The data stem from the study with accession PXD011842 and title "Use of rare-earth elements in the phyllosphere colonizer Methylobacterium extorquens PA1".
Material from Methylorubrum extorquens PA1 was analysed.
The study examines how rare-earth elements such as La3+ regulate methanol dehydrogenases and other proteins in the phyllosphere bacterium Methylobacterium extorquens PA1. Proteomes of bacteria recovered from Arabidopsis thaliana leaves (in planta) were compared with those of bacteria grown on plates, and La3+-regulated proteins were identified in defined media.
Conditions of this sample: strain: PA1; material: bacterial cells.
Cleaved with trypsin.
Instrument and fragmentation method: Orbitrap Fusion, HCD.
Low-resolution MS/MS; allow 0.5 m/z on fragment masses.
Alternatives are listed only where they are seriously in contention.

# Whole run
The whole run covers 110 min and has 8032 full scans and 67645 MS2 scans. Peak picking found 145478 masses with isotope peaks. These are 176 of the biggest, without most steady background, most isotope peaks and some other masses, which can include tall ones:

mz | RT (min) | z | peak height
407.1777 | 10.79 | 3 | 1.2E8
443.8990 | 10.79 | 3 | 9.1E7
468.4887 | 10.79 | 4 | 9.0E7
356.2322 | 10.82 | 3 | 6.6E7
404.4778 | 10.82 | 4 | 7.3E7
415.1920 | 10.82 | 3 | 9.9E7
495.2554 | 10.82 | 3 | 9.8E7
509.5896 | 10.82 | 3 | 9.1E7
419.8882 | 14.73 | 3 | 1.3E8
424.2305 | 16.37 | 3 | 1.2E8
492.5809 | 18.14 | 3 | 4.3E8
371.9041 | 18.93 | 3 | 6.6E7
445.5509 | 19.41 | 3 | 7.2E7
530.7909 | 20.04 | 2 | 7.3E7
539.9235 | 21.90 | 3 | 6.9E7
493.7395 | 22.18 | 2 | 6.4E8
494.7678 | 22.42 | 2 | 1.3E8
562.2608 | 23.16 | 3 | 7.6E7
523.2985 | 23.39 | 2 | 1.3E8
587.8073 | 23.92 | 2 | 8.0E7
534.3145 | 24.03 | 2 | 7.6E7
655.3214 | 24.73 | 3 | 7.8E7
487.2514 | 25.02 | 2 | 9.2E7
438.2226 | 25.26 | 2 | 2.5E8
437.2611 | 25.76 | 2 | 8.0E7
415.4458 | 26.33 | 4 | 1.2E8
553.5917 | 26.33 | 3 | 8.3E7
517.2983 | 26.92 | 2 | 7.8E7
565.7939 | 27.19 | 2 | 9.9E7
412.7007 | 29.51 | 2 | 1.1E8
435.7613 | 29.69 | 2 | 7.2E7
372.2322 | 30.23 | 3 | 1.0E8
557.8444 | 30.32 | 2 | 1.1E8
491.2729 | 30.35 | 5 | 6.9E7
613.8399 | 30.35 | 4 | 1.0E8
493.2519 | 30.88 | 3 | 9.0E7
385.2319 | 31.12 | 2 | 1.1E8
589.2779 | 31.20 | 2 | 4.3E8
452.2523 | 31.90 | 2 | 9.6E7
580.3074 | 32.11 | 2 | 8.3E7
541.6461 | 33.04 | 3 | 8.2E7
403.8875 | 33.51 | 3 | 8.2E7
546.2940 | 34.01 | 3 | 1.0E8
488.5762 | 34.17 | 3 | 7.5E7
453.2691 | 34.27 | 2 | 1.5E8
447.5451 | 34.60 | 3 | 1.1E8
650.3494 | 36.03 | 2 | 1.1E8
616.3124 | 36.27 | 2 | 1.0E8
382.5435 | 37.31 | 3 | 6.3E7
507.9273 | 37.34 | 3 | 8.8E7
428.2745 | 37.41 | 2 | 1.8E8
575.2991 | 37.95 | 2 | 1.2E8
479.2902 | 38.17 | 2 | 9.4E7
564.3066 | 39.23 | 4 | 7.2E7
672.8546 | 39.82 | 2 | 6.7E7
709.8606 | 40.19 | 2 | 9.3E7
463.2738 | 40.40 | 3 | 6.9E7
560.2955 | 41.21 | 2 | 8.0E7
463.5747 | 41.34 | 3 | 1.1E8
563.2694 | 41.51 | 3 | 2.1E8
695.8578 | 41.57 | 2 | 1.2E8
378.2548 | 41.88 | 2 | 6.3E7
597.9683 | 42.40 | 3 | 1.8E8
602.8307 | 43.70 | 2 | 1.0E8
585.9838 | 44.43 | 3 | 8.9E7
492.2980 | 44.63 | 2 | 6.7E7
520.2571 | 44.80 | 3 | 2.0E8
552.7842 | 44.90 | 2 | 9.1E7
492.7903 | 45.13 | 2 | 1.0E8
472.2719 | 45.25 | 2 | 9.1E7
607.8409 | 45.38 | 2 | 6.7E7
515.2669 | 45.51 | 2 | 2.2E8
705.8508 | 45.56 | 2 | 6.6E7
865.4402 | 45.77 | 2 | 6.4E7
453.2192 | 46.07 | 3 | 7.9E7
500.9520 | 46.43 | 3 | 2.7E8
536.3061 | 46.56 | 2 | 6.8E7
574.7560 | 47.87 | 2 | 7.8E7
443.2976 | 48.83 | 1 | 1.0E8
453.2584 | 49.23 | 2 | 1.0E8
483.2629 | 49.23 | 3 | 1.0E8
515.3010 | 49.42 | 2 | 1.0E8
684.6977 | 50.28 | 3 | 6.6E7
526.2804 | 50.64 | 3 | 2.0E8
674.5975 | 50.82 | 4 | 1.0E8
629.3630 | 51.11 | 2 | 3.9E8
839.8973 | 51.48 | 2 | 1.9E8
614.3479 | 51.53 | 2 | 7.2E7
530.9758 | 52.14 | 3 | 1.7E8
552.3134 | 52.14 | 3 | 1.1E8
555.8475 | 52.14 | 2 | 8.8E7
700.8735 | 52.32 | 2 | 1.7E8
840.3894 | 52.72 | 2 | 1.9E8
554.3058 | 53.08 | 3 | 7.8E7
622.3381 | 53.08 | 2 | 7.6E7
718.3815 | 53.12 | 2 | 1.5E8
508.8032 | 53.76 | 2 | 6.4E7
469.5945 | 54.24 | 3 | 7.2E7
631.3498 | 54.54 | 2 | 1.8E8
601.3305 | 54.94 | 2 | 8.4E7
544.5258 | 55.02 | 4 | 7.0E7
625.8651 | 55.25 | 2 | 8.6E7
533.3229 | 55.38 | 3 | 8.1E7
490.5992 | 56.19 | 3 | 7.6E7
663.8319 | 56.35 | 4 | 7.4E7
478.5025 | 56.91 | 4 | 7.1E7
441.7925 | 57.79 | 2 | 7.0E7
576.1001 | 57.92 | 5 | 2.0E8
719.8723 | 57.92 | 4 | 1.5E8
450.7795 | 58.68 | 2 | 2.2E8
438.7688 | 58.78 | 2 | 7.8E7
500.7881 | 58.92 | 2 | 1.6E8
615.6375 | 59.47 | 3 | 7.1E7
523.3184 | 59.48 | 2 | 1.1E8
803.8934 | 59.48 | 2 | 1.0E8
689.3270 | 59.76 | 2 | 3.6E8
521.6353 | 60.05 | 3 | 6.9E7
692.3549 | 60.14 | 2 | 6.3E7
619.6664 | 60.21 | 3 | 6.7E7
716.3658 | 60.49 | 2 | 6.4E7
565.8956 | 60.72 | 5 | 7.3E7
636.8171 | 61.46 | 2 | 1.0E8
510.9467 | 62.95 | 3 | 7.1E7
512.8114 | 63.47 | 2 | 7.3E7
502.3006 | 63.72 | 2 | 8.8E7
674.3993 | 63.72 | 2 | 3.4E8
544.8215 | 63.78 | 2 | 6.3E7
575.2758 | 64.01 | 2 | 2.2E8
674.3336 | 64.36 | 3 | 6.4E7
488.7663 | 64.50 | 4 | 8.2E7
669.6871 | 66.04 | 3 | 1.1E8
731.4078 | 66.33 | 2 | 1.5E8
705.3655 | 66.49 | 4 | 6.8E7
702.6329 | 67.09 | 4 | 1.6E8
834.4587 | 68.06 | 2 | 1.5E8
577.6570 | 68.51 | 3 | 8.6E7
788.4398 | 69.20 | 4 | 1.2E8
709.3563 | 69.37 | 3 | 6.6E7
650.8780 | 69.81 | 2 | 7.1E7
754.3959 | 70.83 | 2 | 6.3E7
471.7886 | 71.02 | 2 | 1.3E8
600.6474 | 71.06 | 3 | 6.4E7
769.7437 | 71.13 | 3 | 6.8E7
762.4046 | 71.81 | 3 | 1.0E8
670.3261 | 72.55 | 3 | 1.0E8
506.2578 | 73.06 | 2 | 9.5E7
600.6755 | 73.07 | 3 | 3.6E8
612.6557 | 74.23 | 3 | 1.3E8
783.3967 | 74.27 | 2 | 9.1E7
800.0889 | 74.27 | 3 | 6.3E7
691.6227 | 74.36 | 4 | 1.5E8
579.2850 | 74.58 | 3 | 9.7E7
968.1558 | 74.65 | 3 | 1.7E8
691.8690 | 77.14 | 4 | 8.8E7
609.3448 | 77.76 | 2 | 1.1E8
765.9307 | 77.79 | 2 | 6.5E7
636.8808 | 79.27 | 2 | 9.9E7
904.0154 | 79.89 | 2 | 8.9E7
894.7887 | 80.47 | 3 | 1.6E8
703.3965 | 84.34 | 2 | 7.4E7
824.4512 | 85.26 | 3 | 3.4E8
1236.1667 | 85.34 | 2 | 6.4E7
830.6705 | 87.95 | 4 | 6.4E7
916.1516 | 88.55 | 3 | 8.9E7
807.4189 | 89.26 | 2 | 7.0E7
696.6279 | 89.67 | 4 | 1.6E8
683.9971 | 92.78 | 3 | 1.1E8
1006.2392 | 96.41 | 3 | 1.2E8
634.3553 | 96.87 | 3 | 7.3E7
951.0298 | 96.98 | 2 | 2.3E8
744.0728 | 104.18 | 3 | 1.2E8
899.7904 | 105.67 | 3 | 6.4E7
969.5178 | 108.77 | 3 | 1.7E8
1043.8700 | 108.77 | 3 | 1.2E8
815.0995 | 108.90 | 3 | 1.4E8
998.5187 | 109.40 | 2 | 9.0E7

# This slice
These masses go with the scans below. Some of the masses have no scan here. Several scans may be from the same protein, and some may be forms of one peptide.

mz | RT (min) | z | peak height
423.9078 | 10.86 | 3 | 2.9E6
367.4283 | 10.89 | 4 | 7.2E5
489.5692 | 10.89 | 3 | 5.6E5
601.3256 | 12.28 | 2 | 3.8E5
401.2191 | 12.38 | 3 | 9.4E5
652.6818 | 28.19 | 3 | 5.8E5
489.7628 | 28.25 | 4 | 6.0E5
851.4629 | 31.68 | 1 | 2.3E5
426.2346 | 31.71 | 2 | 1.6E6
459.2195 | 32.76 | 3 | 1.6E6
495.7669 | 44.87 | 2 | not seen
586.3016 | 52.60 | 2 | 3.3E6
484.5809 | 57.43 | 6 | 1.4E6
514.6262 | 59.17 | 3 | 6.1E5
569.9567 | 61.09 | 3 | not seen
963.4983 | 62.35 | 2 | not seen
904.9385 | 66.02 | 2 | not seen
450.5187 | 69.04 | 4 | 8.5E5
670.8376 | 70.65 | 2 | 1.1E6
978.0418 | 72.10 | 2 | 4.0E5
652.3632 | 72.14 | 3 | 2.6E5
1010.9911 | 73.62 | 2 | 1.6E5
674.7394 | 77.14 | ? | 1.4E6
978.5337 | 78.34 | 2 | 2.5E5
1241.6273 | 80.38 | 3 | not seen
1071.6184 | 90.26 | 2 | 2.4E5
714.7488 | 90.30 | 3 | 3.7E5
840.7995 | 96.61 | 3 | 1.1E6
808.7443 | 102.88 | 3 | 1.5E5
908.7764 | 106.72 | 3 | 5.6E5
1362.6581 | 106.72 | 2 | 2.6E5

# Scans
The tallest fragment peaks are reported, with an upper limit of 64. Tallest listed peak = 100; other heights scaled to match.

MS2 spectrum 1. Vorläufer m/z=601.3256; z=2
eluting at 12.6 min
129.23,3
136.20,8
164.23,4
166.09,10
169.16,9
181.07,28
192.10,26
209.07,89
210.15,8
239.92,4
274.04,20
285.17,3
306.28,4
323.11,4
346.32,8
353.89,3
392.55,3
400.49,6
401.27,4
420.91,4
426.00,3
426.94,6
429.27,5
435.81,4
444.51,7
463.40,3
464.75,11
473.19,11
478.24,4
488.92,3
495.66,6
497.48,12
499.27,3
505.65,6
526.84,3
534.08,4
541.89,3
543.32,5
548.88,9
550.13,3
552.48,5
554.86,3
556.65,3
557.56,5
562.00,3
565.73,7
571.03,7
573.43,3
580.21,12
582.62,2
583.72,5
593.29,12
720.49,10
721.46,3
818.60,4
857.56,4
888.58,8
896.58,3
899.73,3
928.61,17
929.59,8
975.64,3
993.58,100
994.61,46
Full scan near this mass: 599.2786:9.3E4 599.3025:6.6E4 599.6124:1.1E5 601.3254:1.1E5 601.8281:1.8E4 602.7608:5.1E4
Peak identities:
a2 181.07
b2-NH3 192.10
b2 209.07
y3 274.04
b3 306.28
b9++ 464.75
y10++ 497.48
y6 499.27
b11++ 548.88
precursor-NH3++ 593.29
b8 857.56
y9 896.58
b9 928.61
b9 isotope 929.59
y10-H2O 975.64
y10 993.58
y10 isotope 994.61
Suggested sequence: AHPLRQPGAPAS (99%)
Protein: Maleylacetoacetate isomerase (maiA, A0AAX3W8V9, Methylorubrum extorquens)

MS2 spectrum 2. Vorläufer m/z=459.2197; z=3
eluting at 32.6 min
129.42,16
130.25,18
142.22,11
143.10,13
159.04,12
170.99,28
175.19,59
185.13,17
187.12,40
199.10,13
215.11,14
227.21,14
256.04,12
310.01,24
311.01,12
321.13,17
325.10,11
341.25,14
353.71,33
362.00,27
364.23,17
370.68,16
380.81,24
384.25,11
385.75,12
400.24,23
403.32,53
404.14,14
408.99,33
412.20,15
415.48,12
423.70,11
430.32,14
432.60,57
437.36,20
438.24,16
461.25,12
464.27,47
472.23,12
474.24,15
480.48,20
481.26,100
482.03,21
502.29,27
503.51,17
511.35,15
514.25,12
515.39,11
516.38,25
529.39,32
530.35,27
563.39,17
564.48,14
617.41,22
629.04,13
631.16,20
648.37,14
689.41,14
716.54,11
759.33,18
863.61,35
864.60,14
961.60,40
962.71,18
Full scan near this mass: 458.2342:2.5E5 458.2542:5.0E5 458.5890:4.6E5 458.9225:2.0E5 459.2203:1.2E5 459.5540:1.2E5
Peak identities:
b1 130.25
a2 159.04
y1 175.19
b2 187.12
b7++ 310.01
y8++ 415.48
y10++ 516.38
Suggested sequence: (+42.01)-SGASSDASTLANPR (40%) / DRDDEQTILDR (30%) / something else (30%)
Protein: Cytochrome c oxidase subunit 1 (coxA, A0A2N9AH81, Methylorubrum extorquens), if the peptide is right

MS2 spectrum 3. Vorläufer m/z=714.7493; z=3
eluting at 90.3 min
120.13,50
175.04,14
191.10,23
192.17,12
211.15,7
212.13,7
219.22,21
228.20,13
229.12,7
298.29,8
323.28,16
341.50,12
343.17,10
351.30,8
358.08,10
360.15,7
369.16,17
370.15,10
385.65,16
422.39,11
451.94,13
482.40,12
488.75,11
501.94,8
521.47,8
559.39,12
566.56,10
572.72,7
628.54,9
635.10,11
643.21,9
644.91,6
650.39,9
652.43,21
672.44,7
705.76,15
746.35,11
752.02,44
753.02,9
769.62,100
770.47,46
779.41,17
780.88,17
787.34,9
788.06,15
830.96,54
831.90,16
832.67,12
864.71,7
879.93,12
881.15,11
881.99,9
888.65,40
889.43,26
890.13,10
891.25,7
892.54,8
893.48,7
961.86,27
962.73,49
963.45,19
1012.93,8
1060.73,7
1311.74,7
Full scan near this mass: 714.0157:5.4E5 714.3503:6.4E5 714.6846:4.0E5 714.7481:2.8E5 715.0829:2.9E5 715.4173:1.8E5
Peak identities:
y1 175.04
b3 298.29
y4-NH3 343.17
b4-H2O 351.30
y4 360.15
b4 369.16
b5 482.40
b11++ 501.94
y6 559.39
b12++ 566.56
y7 672.44
y14++ 705.76
y8 769.62
y8 isotope 770.47
y17++ 830.96
Suggested sequence: ILAAIPGPVAVEEIPIAQGAGR (99%)
Protein: Molybdopterin molybdenumtransferase (KEC54_26730, A0AAX3WIS7, Methylorubrum extorquens)

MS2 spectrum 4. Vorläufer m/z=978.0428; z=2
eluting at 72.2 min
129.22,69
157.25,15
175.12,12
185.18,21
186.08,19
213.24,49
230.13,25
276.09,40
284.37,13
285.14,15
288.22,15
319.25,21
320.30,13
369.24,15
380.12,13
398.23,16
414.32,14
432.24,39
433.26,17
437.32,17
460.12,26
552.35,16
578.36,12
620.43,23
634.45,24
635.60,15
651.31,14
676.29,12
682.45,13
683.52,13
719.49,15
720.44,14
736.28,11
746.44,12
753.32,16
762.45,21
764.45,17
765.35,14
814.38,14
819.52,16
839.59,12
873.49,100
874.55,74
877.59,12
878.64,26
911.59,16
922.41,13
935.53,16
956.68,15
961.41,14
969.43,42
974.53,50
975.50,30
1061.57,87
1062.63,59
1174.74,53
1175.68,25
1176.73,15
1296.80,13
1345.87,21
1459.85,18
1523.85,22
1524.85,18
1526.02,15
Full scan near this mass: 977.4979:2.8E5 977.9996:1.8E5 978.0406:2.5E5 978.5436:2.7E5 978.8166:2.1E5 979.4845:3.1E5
Peak identities:
y1-H2O 157.25
y1 175.12
a2 185.18
b2 213.24
a3 284.37
y2 288.22
b4 369.24
y5 634.45
b7-NH3 651.31
b8-NH3 764.45
y8 873.49
b9-NH3 877.59
precursor-H2O++ 969.43
y9 974.53
y9 isotope 975.50
y10 1061.57
y10 isotope 1062.63
y11 1174.74
y11 isotope 1175.68
Suggested sequence: VLVGQNGLLSTPAASC(+57.02)VIR (99%)
Protein: phosphoglucomutase (alpha-D-glucose-1,6-bisphosphate-dependent) (Mchl_3113, B7KS66, Methylorubrum extorquens)

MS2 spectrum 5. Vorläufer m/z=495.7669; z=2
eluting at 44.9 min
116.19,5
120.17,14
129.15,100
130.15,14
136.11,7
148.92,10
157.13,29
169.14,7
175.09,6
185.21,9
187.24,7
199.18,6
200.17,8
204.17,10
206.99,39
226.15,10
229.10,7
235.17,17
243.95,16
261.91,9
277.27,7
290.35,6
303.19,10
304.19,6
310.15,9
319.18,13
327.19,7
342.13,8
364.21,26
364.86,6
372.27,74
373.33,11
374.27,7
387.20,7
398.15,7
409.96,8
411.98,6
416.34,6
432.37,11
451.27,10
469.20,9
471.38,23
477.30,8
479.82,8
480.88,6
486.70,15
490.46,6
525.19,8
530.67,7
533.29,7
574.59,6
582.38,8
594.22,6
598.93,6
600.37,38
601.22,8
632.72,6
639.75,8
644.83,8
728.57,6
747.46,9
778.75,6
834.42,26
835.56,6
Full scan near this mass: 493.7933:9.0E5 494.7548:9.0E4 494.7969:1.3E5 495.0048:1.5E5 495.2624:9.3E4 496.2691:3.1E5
Peak identities:
imm F 120.17
a2 129.15
b2 157.13
y2 204.17
b3-H2O 226.15
y4 372.27
y4 isotope 373.33
y5 471.38
precursor-H2O++ 486.70
y6-H2O 582.38
y6 600.37
y6 isotope 601.22
y7 747.46
y8 834.42
y8 isotope 835.56
Suggested sequence: GVSFEVPAGK (99%)
Protein: Putative ABC transporter, fused ATPase and permease domains (TK0001_0460, A0A2N9AIN0, Methylorubrum extorquens)

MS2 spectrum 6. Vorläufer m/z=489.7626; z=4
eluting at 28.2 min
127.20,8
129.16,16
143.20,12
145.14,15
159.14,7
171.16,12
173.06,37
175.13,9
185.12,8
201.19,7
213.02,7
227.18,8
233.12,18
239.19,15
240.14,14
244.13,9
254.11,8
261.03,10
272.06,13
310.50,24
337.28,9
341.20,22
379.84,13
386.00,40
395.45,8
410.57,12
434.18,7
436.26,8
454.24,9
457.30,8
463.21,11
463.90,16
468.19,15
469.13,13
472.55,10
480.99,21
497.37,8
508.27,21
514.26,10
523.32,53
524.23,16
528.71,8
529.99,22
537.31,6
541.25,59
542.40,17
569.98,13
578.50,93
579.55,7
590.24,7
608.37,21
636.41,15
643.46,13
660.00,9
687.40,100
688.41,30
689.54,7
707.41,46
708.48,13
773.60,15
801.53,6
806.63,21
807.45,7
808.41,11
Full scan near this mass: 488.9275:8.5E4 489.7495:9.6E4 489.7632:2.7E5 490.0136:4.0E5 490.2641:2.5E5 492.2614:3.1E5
Peak identities:
y3++ 173.06
y1 175.13
b2-NH3 239.19
y11+++ 386.00
b4-H2O 436.26
b4 454.24
y9++ 472.55
b5-H2O 523.32
b5-H2O isotope 524.23
y10++ 529.99
b5 541.25
b5 isotope 542.40
y11++ 578.50
y6 590.24
y12++ 660.00
y7 687.40
y7 isotope 688.41
b7 801.53
b15++ 806.63
Suggested sequence: RVPTSPYPDQKPGTSGLR (99%)
Protein: phosphoglucomutase (alpha-D-glucose-1,6-bisphosphate-dependent) (Mchl_3113, B7KS66, Methylorubrum extorquens)

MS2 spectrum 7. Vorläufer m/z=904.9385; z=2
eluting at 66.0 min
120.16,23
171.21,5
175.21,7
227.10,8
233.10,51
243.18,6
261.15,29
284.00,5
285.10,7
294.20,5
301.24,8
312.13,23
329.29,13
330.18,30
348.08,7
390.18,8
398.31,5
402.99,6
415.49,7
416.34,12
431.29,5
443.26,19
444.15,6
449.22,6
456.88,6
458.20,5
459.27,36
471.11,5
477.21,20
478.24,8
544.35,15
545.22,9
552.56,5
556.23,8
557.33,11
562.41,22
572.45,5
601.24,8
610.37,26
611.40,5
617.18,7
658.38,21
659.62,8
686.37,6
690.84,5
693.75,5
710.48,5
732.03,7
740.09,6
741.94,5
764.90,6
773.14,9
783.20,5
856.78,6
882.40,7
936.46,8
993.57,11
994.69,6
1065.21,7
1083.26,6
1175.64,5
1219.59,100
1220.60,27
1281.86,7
Peak identities:
y1 175.21
a2 233.10
b2-H2O 243.18
b2 261.15
b3 390.18
y4-NH3 443.26
y4-NH3 isotope 444.15
a4 449.22
b4-H2O 459.27
b4 477.21
b4 isotope 478.24
y5 557.33
b5-H2O 572.45
y11++ 610.37
y6 658.38
y13++ 710.48
y8 936.46
y9 993.57
y9 isotope 994.69
y11 1219.59
y11 isotope 1220.60
Suggested sequence: FIESLPEGYDTPVGER (99%)
Protein: Putative ABC transporter, fused ATPase and permease domains (TK0001_0460, A0A2N9AIN0, Methylorubrum extorquens)

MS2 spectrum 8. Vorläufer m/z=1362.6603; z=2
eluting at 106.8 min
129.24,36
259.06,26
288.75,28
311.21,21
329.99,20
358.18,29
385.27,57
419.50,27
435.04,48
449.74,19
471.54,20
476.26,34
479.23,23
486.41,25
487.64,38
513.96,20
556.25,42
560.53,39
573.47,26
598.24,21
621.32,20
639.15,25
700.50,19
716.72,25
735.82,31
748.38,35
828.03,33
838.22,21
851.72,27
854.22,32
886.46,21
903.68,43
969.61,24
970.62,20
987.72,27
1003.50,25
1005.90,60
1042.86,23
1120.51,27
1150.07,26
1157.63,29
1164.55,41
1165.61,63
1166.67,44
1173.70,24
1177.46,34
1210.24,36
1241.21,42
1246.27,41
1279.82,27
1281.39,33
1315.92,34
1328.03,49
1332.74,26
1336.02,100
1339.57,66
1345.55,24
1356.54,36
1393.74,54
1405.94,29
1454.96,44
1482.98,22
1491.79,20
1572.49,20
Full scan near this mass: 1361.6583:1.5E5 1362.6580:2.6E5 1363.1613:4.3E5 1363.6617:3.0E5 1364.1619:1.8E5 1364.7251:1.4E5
Peak identities:
a6 573.47
b9-H2O 886.46
y10 1164.55
y11 1279.82
b13 1332.74
y13 1491.79
Suggested sequence: IGTSEIDGMTVEVIDPVADYAELMR (90%)
Protein: phosphoglucomutase (alpha-D-glucose-1,6-bisphosphate-dependent) (Mchl_3113, B7KS66, Methylorubrum extorquens)

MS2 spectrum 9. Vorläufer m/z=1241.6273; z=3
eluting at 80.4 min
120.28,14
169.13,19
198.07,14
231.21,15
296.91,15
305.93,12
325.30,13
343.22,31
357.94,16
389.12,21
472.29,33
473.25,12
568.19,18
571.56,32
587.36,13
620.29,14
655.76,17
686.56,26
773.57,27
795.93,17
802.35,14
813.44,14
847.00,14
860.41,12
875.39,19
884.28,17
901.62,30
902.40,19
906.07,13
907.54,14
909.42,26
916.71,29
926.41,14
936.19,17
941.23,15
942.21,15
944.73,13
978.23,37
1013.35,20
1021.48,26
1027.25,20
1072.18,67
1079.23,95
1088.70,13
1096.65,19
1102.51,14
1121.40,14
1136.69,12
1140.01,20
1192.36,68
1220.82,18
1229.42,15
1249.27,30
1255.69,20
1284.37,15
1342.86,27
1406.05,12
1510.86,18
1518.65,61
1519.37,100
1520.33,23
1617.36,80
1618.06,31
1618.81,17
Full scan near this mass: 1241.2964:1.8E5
Peak identities:
imm F 120.28
b5-H2O 472.29
b5-H2O isotope 473.25
b6 587.36
b7 686.56
y30+++ 1013.35
y33+++ 1102.51
y34+++ 1121.40
y23++ 1192.36
y24++ 1249.27
y28++ 1406.05
y30++ 1519.37
y32++ 1617.36
Suggested sequence: IFTGAPVPEGADAILIQEN(+0.98)AEAEGETVTAREPAAAGR (30%) / IFTGAPVPEGADAILIQENAEAEGETVTAREPAAAGR via the M+1 peak (20%) / IFTGAPVPEGADAILIQ(+0.98)ENAEAEGETVTAREPAAAGR (10%) / something else (40%)
Protein: Molybdopterin molybdenumtransferase (KEC54_26730, A0AAX3WIS7, Methylorubrum extorquens), if the peptide is right

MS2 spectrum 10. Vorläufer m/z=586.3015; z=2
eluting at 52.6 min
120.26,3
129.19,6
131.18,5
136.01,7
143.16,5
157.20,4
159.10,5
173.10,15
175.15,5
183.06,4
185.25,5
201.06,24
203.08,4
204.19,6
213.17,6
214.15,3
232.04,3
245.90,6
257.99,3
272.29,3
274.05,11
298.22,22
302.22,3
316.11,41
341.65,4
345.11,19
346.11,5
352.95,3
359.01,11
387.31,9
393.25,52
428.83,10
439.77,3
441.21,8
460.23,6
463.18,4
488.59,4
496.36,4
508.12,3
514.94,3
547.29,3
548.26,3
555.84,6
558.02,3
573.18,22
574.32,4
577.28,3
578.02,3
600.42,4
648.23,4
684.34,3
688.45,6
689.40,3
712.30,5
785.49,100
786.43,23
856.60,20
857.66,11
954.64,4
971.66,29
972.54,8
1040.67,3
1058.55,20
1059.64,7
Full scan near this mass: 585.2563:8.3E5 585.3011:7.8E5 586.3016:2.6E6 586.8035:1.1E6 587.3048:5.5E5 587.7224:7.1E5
Peak identities:
y1-H2O 157.20
a2 173.10
y1 175.15
b2-H2O 183.06
b2 201.06
y2 232.04
b3-H2O 298.22
b3 316.11
y3 or y6++ 345.11
b4 387.31
y7++ 393.25
y8++ 428.83
y4 460.23
y5 573.18
y5 isotope 574.32
y6 688.45
y6 isotope 689.40
b7 712.30
y7 785.49
y7 isotope 786.43
y8 856.60
y8 isotope 857.66
y9 971.66
y9 isotope 972.54
y10-H2O 1040.67
y10 1058.55
y10 isotope 1059.64
Suggested sequence: ISDAPDLDLGR (99%)
Protein: phosphoglucomutase (alpha-D-glucose-1,6-bisphosphate-dependent) (Mchl_3113, B7KS66, Methylorubrum extorquens)

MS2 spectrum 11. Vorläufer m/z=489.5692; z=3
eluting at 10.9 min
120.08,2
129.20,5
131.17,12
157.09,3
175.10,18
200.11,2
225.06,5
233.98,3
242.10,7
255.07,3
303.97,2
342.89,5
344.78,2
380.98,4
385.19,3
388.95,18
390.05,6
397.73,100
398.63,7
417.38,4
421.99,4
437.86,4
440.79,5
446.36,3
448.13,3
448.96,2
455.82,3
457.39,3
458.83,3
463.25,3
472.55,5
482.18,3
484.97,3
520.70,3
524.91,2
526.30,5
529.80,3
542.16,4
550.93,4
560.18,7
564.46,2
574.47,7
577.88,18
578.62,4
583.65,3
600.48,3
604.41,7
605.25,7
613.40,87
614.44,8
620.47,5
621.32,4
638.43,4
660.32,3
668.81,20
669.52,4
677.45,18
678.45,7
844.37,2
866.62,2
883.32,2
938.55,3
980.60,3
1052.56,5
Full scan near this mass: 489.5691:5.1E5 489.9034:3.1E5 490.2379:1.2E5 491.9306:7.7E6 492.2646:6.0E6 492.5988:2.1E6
Peak identities:
y1 175.10
b2 242.10
y6-H2O++ 388.95
y6++ 397.73
y8++ 520.70
y9++ 577.88
y10++ 613.40
y11++ 677.45
Suggested sequence: IQANMDPNHRDR (95%)
Protein: Peptide chain release factor 3 (prfC, A0A1S1P0P6, Methylorubrum extorquens)

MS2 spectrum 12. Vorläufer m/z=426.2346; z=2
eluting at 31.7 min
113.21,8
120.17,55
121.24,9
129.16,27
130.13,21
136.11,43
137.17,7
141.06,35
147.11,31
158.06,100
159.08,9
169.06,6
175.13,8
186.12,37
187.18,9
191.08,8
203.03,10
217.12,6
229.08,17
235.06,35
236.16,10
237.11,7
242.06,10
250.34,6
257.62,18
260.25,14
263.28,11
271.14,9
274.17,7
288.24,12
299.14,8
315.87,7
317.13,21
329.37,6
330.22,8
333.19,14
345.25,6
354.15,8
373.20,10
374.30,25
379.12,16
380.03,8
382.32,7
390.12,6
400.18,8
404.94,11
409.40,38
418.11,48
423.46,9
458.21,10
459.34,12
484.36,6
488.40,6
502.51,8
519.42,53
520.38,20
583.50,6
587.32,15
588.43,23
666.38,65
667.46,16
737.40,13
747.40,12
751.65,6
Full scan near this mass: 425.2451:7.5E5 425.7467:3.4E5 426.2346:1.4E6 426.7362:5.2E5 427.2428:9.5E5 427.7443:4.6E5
Peak identities:
imm F 120.17
y1-H2O 129.16
y1 147.11
a2 158.06
b2-NH3 169.06
b2 186.12
y2 260.25
y3-H2O 299.14
y3 317.13
b3 333.19
y4-H2O 400.18
y4 418.11
y5 519.42
y5 isotope 520.38
y6 666.38
y6 isotope 667.46
y7 737.40
Suggested sequence: NAFTTGLK (99%)
Protein: Maleylacetoacetate isomerase (maiA, A0AAX3W8V9, Methylorubrum extorquens)

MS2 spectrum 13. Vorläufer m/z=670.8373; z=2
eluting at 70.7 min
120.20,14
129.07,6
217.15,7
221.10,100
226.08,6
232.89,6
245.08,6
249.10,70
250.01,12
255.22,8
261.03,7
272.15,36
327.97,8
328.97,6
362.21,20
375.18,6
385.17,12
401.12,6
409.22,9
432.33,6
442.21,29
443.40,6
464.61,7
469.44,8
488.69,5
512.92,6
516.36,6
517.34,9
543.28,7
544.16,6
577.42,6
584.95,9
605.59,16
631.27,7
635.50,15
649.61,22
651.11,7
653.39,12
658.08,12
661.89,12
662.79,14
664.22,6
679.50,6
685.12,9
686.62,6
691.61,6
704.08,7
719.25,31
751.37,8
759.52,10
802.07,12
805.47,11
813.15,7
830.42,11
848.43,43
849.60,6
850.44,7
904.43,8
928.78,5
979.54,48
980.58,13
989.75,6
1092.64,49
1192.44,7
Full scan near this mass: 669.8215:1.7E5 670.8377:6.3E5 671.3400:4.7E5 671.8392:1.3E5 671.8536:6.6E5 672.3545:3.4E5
Peak identities:
imm F 120.20
a2 221.10
b2 249.10
y2-NH3 255.22
y2 272.15
b3 362.21
y3 385.17
y4 442.21
y4 isotope 443.40
y5 605.59
precursor-H2O++ 661.89
precursor-NH3++ 662.79
y6 719.25
y7-H2O 830.42
y7 848.43
y7 isotope 849.60
y8 979.54
y8 isotope 980.58
y9 1092.64
Suggested sequence: TFLMENYGLPR (99%)
Protein: Maleylacetoacetate isomerase (maiA, A0AAX3W8V9, Methylorubrum extorquens)

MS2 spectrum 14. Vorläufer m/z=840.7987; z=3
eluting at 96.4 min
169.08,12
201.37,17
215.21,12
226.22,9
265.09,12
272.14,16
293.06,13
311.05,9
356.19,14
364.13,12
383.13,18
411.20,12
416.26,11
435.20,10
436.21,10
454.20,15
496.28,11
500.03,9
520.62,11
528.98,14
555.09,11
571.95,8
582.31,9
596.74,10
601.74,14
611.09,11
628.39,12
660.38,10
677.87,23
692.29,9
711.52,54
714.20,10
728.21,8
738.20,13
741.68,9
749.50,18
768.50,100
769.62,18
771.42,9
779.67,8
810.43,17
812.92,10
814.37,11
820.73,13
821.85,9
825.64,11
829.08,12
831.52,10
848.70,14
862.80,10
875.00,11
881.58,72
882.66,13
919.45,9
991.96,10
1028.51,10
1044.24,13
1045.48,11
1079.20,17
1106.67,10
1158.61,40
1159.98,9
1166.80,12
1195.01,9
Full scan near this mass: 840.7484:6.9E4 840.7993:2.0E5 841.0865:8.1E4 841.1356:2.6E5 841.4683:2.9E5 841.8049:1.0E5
Peak identities:
a2 265.09
b2 293.06
b3 364.13
y4 416.26
b4 435.20
b11++ 628.39
b12++ 677.87
y7 711.52
y8 768.50
y8 isotope 769.62
b15++ 820.73
y9 881.58
y9 isotope 882.66
b9-NH3 1028.51
y21++ 1079.20
b10 1158.61
y12 1166.80
Suggested sequence: YEAAPDRLELPVADVLGPVVAVAR (90%)
Protein: phosphoglucomutase (alpha-D-glucose-1,6-bisphosphate-dependent) (Mchl_3113, B7KS66, Methylorubrum extorquens)

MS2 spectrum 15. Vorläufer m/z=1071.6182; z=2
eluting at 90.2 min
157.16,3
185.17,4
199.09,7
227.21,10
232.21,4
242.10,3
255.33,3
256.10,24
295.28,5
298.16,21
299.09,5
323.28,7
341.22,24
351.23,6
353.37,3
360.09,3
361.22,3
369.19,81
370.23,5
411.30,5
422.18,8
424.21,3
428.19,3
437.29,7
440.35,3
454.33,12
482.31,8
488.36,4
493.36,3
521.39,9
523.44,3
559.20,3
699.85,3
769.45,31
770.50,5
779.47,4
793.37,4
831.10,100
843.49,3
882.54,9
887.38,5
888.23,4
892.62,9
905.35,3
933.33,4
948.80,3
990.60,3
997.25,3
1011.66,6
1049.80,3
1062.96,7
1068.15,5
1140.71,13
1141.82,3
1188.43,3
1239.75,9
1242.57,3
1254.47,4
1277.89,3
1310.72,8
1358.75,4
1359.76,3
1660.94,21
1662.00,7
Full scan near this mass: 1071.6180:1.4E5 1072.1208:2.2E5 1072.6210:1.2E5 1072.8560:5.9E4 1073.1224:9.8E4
The same neutral mass as scan 3, at another charge and at about the same time. The peaks in common include that scan's b3, b4, b5, y4, y6, y8 and y17++.
Peak identities:
y1-H2O 157.16
a2 199.09
b2 227.21
y2 232.21
b3 298.16
a4 341.22
b4-H2O 351.23
y4 360.09
b4 369.19
b4 isotope 370.23
a5 454.33
b5 482.31
y5 488.36
y6 559.20
y8 769.45
y8 isotope 770.50
y17++ 831.10
y9 882.54
y10 1011.66
y11 1140.71
y11 isotope 1141.82
y12 1239.75
y13 1310.72
y17 1660.94
y17 isotope 1662.00
Suggested sequence: ILAAIPGPVAVEEIPIAQGAGR (99%)
Protein: Molybdopterin molybdenumtransferase (KEC54_26730, A0AAX3WIS7, Methylorubrum extorquens)

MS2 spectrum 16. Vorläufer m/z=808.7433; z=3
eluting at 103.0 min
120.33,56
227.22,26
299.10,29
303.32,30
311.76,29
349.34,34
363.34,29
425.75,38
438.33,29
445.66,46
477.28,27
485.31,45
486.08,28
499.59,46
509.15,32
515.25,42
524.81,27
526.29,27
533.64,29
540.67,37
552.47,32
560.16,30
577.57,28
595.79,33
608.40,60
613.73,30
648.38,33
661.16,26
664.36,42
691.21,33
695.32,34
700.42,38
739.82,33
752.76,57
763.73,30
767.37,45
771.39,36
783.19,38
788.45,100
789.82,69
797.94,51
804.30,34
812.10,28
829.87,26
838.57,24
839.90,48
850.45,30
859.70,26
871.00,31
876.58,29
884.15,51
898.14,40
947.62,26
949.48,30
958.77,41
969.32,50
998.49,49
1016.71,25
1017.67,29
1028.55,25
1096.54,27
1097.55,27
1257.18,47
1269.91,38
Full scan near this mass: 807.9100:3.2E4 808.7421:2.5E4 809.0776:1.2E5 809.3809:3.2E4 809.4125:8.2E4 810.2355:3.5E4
Peak identities:
imm F 120.33
y2 303.32
b7++ 425.75
b8++ 499.59
b4 509.15
y4 515.25
b5 608.40
b11++ 648.38
y6 788.45
b7 850.45
y16++ 958.77
y8 1016.71
b9 1096.54
Suggested sequence: (-17.03)-QPHYVQNFVQAIIDC(+57.02)IPDRK (99%)
Protein: phosphoglucomutase (alpha-D-glucose-1,6-bisphosphate-dependent) (Mchl_3113, B7KS66, Methylorubrum extorquens)

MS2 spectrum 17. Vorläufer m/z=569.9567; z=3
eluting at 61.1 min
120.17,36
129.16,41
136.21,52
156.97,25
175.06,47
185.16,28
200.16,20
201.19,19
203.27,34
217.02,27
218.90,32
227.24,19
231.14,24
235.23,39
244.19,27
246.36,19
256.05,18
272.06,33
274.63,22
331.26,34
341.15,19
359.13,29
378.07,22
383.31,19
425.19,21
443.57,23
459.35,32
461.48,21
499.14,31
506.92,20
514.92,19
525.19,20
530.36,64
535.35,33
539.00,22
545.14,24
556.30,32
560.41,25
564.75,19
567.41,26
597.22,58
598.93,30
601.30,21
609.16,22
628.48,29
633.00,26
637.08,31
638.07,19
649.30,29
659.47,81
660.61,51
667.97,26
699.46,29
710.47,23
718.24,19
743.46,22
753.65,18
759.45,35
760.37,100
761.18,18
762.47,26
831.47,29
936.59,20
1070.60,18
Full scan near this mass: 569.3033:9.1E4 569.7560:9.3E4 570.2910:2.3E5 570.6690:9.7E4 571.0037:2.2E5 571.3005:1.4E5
Peak identities:
imm Y 136.21
y1 175.06
a2 235.23
y3 331.26
b3 378.07
b8++ 425.19
y4 459.35
b10++ 525.19
y5 530.36
y6 659.47
b14++ 718.24
y7-NH3 743.46
y7 760.37
y7 isotope 761.18
b7 762.47
b8-H2O 831.47
Suggested sequence: YVDLVDGSVTEAQGVR (99%)
Protein: phosphoglucomutase (alpha-D-glucose-1,6-bisphosphate-dependent) (Mchl_3113, B7KS66, Methylorubrum extorquens)

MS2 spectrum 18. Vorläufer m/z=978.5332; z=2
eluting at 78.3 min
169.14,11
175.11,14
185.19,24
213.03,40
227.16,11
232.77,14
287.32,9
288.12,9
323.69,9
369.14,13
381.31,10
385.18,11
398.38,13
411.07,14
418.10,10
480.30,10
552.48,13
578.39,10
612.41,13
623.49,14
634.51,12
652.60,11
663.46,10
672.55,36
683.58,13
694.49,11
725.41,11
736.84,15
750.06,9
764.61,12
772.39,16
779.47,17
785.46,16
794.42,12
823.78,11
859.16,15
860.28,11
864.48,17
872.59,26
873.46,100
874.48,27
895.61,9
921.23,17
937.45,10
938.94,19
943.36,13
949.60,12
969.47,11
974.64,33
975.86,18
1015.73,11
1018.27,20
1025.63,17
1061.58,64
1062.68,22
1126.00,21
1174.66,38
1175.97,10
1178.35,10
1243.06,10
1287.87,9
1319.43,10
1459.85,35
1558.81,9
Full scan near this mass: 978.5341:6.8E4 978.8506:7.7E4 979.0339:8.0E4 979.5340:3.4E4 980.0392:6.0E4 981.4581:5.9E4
Compared with scan 4, the neutral mass is about 0.98 Da heavier. The peaks in common include that scan's b2, y1, y2, y5, y8, y9, y10 and y11.
Peak identities:
y1 175.11
a2 185.19
b2 213.03
y2 288.12
b5-NH3 480.30
b6 612.41
y5 634.51
y15++ 794.42
y17++ 872.59
y8 873.46
y8 isotope 874.48
b9 895.61
precursor-H2O++ 969.47
y9 974.64
y10 1061.58
y10 isotope 1062.68
y11 1174.66
y12 1287.87
y14 1459.85
Suggested sequence: VLVGQN(+0.98)GLLSTPAASC(+57.02)VIR (98%)
Protein: phosphoglucomutase (alpha-D-glucose-1,6-bisphosphate-dependent) (Mchl_3113, B7KS66, Methylorubrum extorquens)

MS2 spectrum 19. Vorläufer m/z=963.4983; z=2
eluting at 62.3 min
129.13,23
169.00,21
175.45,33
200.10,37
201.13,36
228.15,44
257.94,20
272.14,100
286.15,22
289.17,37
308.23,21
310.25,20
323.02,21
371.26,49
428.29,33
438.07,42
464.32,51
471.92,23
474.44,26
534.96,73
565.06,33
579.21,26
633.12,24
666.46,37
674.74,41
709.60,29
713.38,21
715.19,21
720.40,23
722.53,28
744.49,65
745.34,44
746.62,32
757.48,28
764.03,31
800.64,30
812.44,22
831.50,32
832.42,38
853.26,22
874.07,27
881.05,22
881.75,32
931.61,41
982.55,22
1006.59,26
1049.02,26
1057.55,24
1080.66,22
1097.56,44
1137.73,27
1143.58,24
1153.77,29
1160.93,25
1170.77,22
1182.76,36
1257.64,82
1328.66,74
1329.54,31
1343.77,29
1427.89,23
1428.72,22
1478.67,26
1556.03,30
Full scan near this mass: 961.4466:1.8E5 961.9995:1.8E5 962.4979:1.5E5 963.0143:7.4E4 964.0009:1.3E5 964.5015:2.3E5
Peak identities:
b3 or y2 272.14
y3 371.26
y6 744.49
y13++ 764.03
b8-NH3 812.44
y8 982.55
y9-NH3 1080.66
y9 1097.56
y10 1257.64
y11 1328.66
y11 isotope 1329.54
y12 1427.89
y12 isotope 1428.72
Suggested sequence: SLAQVVAC(+57.02)DTHPLYVPR (99%)
Protein: Maleylacetoacetate isomerase (maiA, A0AAX3W8V9, Methylorubrum extorquens)

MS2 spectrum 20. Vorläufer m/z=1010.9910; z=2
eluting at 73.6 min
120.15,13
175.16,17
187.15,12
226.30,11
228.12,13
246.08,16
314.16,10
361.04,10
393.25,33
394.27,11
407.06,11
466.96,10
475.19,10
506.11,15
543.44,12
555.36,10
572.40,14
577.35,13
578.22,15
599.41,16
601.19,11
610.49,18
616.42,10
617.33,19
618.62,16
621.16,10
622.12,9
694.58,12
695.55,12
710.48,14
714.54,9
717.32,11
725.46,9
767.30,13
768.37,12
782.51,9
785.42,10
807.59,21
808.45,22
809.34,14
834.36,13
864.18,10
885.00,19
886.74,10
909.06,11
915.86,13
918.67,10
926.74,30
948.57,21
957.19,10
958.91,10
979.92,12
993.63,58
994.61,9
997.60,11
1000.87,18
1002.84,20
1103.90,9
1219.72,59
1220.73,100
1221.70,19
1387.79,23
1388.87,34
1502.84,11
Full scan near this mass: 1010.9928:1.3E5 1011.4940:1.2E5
Peak identities:
y1 175.16
y2-H2O 228.12
y2 246.08
y3 393.25
y3 isotope 394.27
y5 or b6 577.35
y11++ 610.49
b7-NH3 617.33
y13++ 694.58
b9-NH3 785.42
y7 807.59
y16++ 808.45
y9 993.63
y9 isotope 994.61
y11 1219.72
y13 1387.79
Suggested sequence: FNGSNGGPAPESVTEAIFAR (99%)
Protein: phosphoglucomutase (alpha-D-glucose-1,6-bisphosphate-dependent) (Mchl_3113, B7KS66, Methylorubrum extorquens)

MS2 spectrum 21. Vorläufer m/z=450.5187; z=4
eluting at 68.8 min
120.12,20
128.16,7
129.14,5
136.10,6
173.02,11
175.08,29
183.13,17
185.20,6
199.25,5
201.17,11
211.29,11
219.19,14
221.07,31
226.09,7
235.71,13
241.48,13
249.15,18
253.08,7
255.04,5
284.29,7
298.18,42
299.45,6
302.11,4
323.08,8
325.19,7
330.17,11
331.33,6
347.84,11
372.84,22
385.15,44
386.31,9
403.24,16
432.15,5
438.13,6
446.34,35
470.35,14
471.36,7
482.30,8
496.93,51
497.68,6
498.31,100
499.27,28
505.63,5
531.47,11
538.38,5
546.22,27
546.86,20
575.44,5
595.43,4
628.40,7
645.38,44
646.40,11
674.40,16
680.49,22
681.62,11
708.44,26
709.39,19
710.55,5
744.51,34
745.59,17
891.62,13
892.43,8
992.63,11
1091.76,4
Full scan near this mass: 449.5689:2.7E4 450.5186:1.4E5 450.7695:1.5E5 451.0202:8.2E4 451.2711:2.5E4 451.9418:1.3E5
Peak identities:
imm F 120.12
y1 175.08
b2-NH3 253.08
b5++ or y7+++ 298.18
y6++ 372.84
b3 385.15
b3 isotope 386.31
y3 403.24
a4 470.35
y8++ 496.93
b4 498.31
b4 isotope 499.27
y4 531.47
y9++ 546.22
b5 595.43
y5-NH3 628.40
y5 645.38
y5 isotope 646.40
a6 680.49
b6 708.44
y6 744.51
y6 isotope 745.59
y8 992.63
y9 1091.76
Suggested sequence: LRDIPIVTFVNKLDR (99%)
Protein: Peptide chain release factor 3 (prfC, A0A1S1P0P6, Methylorubrum extorquens)

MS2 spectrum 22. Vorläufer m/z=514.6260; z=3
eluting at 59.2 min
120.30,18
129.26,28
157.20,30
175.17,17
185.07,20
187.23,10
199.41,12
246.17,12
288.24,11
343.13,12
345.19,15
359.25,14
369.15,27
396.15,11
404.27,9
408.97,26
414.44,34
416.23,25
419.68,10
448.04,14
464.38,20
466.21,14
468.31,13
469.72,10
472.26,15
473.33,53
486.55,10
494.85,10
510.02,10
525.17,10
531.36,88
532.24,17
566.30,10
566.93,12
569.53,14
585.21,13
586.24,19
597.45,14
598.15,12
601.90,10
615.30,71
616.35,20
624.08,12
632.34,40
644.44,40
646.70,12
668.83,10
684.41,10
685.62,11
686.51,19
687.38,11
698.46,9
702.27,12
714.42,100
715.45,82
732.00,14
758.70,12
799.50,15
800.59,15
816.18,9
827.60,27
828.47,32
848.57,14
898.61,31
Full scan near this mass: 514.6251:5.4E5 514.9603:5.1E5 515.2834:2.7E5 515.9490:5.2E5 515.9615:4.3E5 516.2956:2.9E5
Peak identities:
y1-H2O 157.20
y1 175.17
y2 246.17
y3 345.19
b7++ 414.44
y4 416.23
y9++ 464.38
b4-H2O 468.31
y5 531.36
y5 isotope 532.24
b5 615.30
b5 isotope 616.35
y6 644.44
b13++ or y13-H2O++ 684.41
y7-NH3 698.46
b6 714.42
b7 827.60
y8 828.47
b8 898.61
Suggested sequence: RISEEVLALDAVAR (99%)
Protein: Maleylacetoacetate isomerase (maiA, A0AAX3W8V9, Methylorubrum extorquens)

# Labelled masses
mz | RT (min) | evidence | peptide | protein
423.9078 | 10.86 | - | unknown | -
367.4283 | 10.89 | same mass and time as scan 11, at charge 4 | IQANMDPNHRDR | prfC
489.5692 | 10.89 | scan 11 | IQANMDPNHRDR | prfC
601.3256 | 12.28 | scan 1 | AHPLRQPGAPAS | maiA
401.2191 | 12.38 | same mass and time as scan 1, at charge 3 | AHPLRQPGAPAS | maiA
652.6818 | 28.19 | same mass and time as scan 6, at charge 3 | RVPTSPYPDQKPGTSGLR | phosphoglucomutase (alpha-D-glucose-1,6-bisphosphate-dependent) (B7KS66)
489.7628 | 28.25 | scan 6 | RVPTSPYPDQKPGTSGLR | phosphoglucomutase (alpha-D-glucose-1,6-bisphosphate-dependent) (B7KS66)
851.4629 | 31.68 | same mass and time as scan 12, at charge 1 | NAFTTGLK | maiA
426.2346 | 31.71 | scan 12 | NAFTTGLK | maiA
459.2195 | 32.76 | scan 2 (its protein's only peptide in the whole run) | (+42.01)-SGASSDASTLANPR (only a guess) | coxA, if the peptide is right (rests on one peptide)
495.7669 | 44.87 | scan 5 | GVSFEVPAGK | Putative ABC transporter, fused ATPase and permease domains (A0A2N9AIN0)
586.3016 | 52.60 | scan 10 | ISDAPDLDLGR | phosphoglucomutase (alpha-D-glucose-1,6-bisphosphate-dependent) (B7KS66)
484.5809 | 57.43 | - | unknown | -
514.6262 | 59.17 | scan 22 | RISEEVLALDAVAR | maiA
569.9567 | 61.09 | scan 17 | YVDLVDGSVTEAQGVR | phosphoglucomutase (alpha-D-glucose-1,6-bisphosphate-dependent) (B7KS66)
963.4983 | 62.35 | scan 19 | SLAQVVAC(+57.02)DTHPLYVPR | maiA
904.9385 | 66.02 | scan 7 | FIESLPEGYDTPVGER | Putative ABC transporter, fused ATPase and permease domains (A0A2N9AIN0)
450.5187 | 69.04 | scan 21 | LRDIPIVTFVNKLDR | prfC
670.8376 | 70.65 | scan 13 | TFLMENYGLPR | maiA
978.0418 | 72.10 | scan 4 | VLVGQNGLLSTPAASC(+57.02)VIR | phosphoglucomutase (alpha-D-glucose-1,6-bisphosphate-dependent) (B7KS66)
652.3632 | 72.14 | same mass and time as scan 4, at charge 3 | VLVGQNGLLSTPAASC(+57.02)VIR | phosphoglucomutase (alpha-D-glucose-1,6-bisphosphate-dependent) (B7KS66)
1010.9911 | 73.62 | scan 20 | FNGSNGGPAPESVTEAIFAR | phosphoglucomutase (alpha-D-glucose-1,6-bisphosphate-dependent) (B7KS66)
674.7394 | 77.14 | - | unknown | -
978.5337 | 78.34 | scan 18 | VLVGQN(+0.98)GLLSTPAASC(+57.02)VIR | phosphoglucomutase (alpha-D-glucose-1,6-bisphosphate-dependent) (B7KS66)
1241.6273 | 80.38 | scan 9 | IFTGAPVPEGADAILIQEN(+0.98)AEAEGETVTAREPAAAGR (only a guess) | Molybdopterin molybdenumtransferase (A0AAX3WIS7), if the peptide is right
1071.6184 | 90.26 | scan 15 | ILAAIPGPVAVEEIPIAQGAGR | Molybdopterin molybdenumtransferase (A0AAX3WIS7)
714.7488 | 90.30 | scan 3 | ILAAIPGPVAVEEIPIAQGAGR | Molybdopterin molybdenumtransferase (A0AAX3WIS7)
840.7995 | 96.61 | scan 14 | YEAAPDRLELPVADVLGPVVAVAR | phosphoglucomutase (alpha-D-glucose-1,6-bisphosphate-dependent) (B7KS66)
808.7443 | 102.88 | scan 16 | (-17.03)-QPHYVQNFVQAIIDC(+57.02)IPDRK | phosphoglucomutase (alpha-D-glucose-1,6-bisphosphate-dependent) (B7KS66)
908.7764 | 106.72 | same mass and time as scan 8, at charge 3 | IGTSEIDGMTVEVIDPVADYAELMR | phosphoglucomutase (alpha-D-glucose-1,6-bisphosphate-dependent) (B7KS66)
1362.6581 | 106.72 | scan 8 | IGTSEIDGMTVEVIDPVADYAELMR | phosphoglucomutase (alpha-D-glucose-1,6-bisphosphate-dependent) (B7KS66)

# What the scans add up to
- Scans 1, 12, 13, 19 and 22: 5 peptides of Maleylacetoacetate isomerase (maiA, A0AAX3W8V9, Methylorubrum extorquens). These scans cover residues 95-111, 114-124, 133-140 and 190-215 of its 215 residues.
- Scans 4, 6, 8, 10, 14, 16, 17, 18 and 20: 8 peptides of phosphoglucomutase (alpha-D-glucose-1,6-bisphosphate-dependent) (Mchl_3113, B7KS66, Methylorubrum extorquens). These scans cover residues 5-22, 30-49, 82-100, 127-146, 155-190, 457-472 and 502-525 of its 543 residues.
- Scans 5 and 7: 2 peptides of Putative ABC transporter, fused ATPase and permease domains (TK0001_0460, A0A2N9AIN0, Methylorubrum extorquens). These scans cover residues 414-423 and 514-529 of its 663 residues.
- Scans 11 and 21: 2 peptides of Peptide chain release factor 3 (prfC, A0A1S1P0P6, Methylorubrum extorquens). These scans cover residues 139-153 and 308-319 of its 539 residues.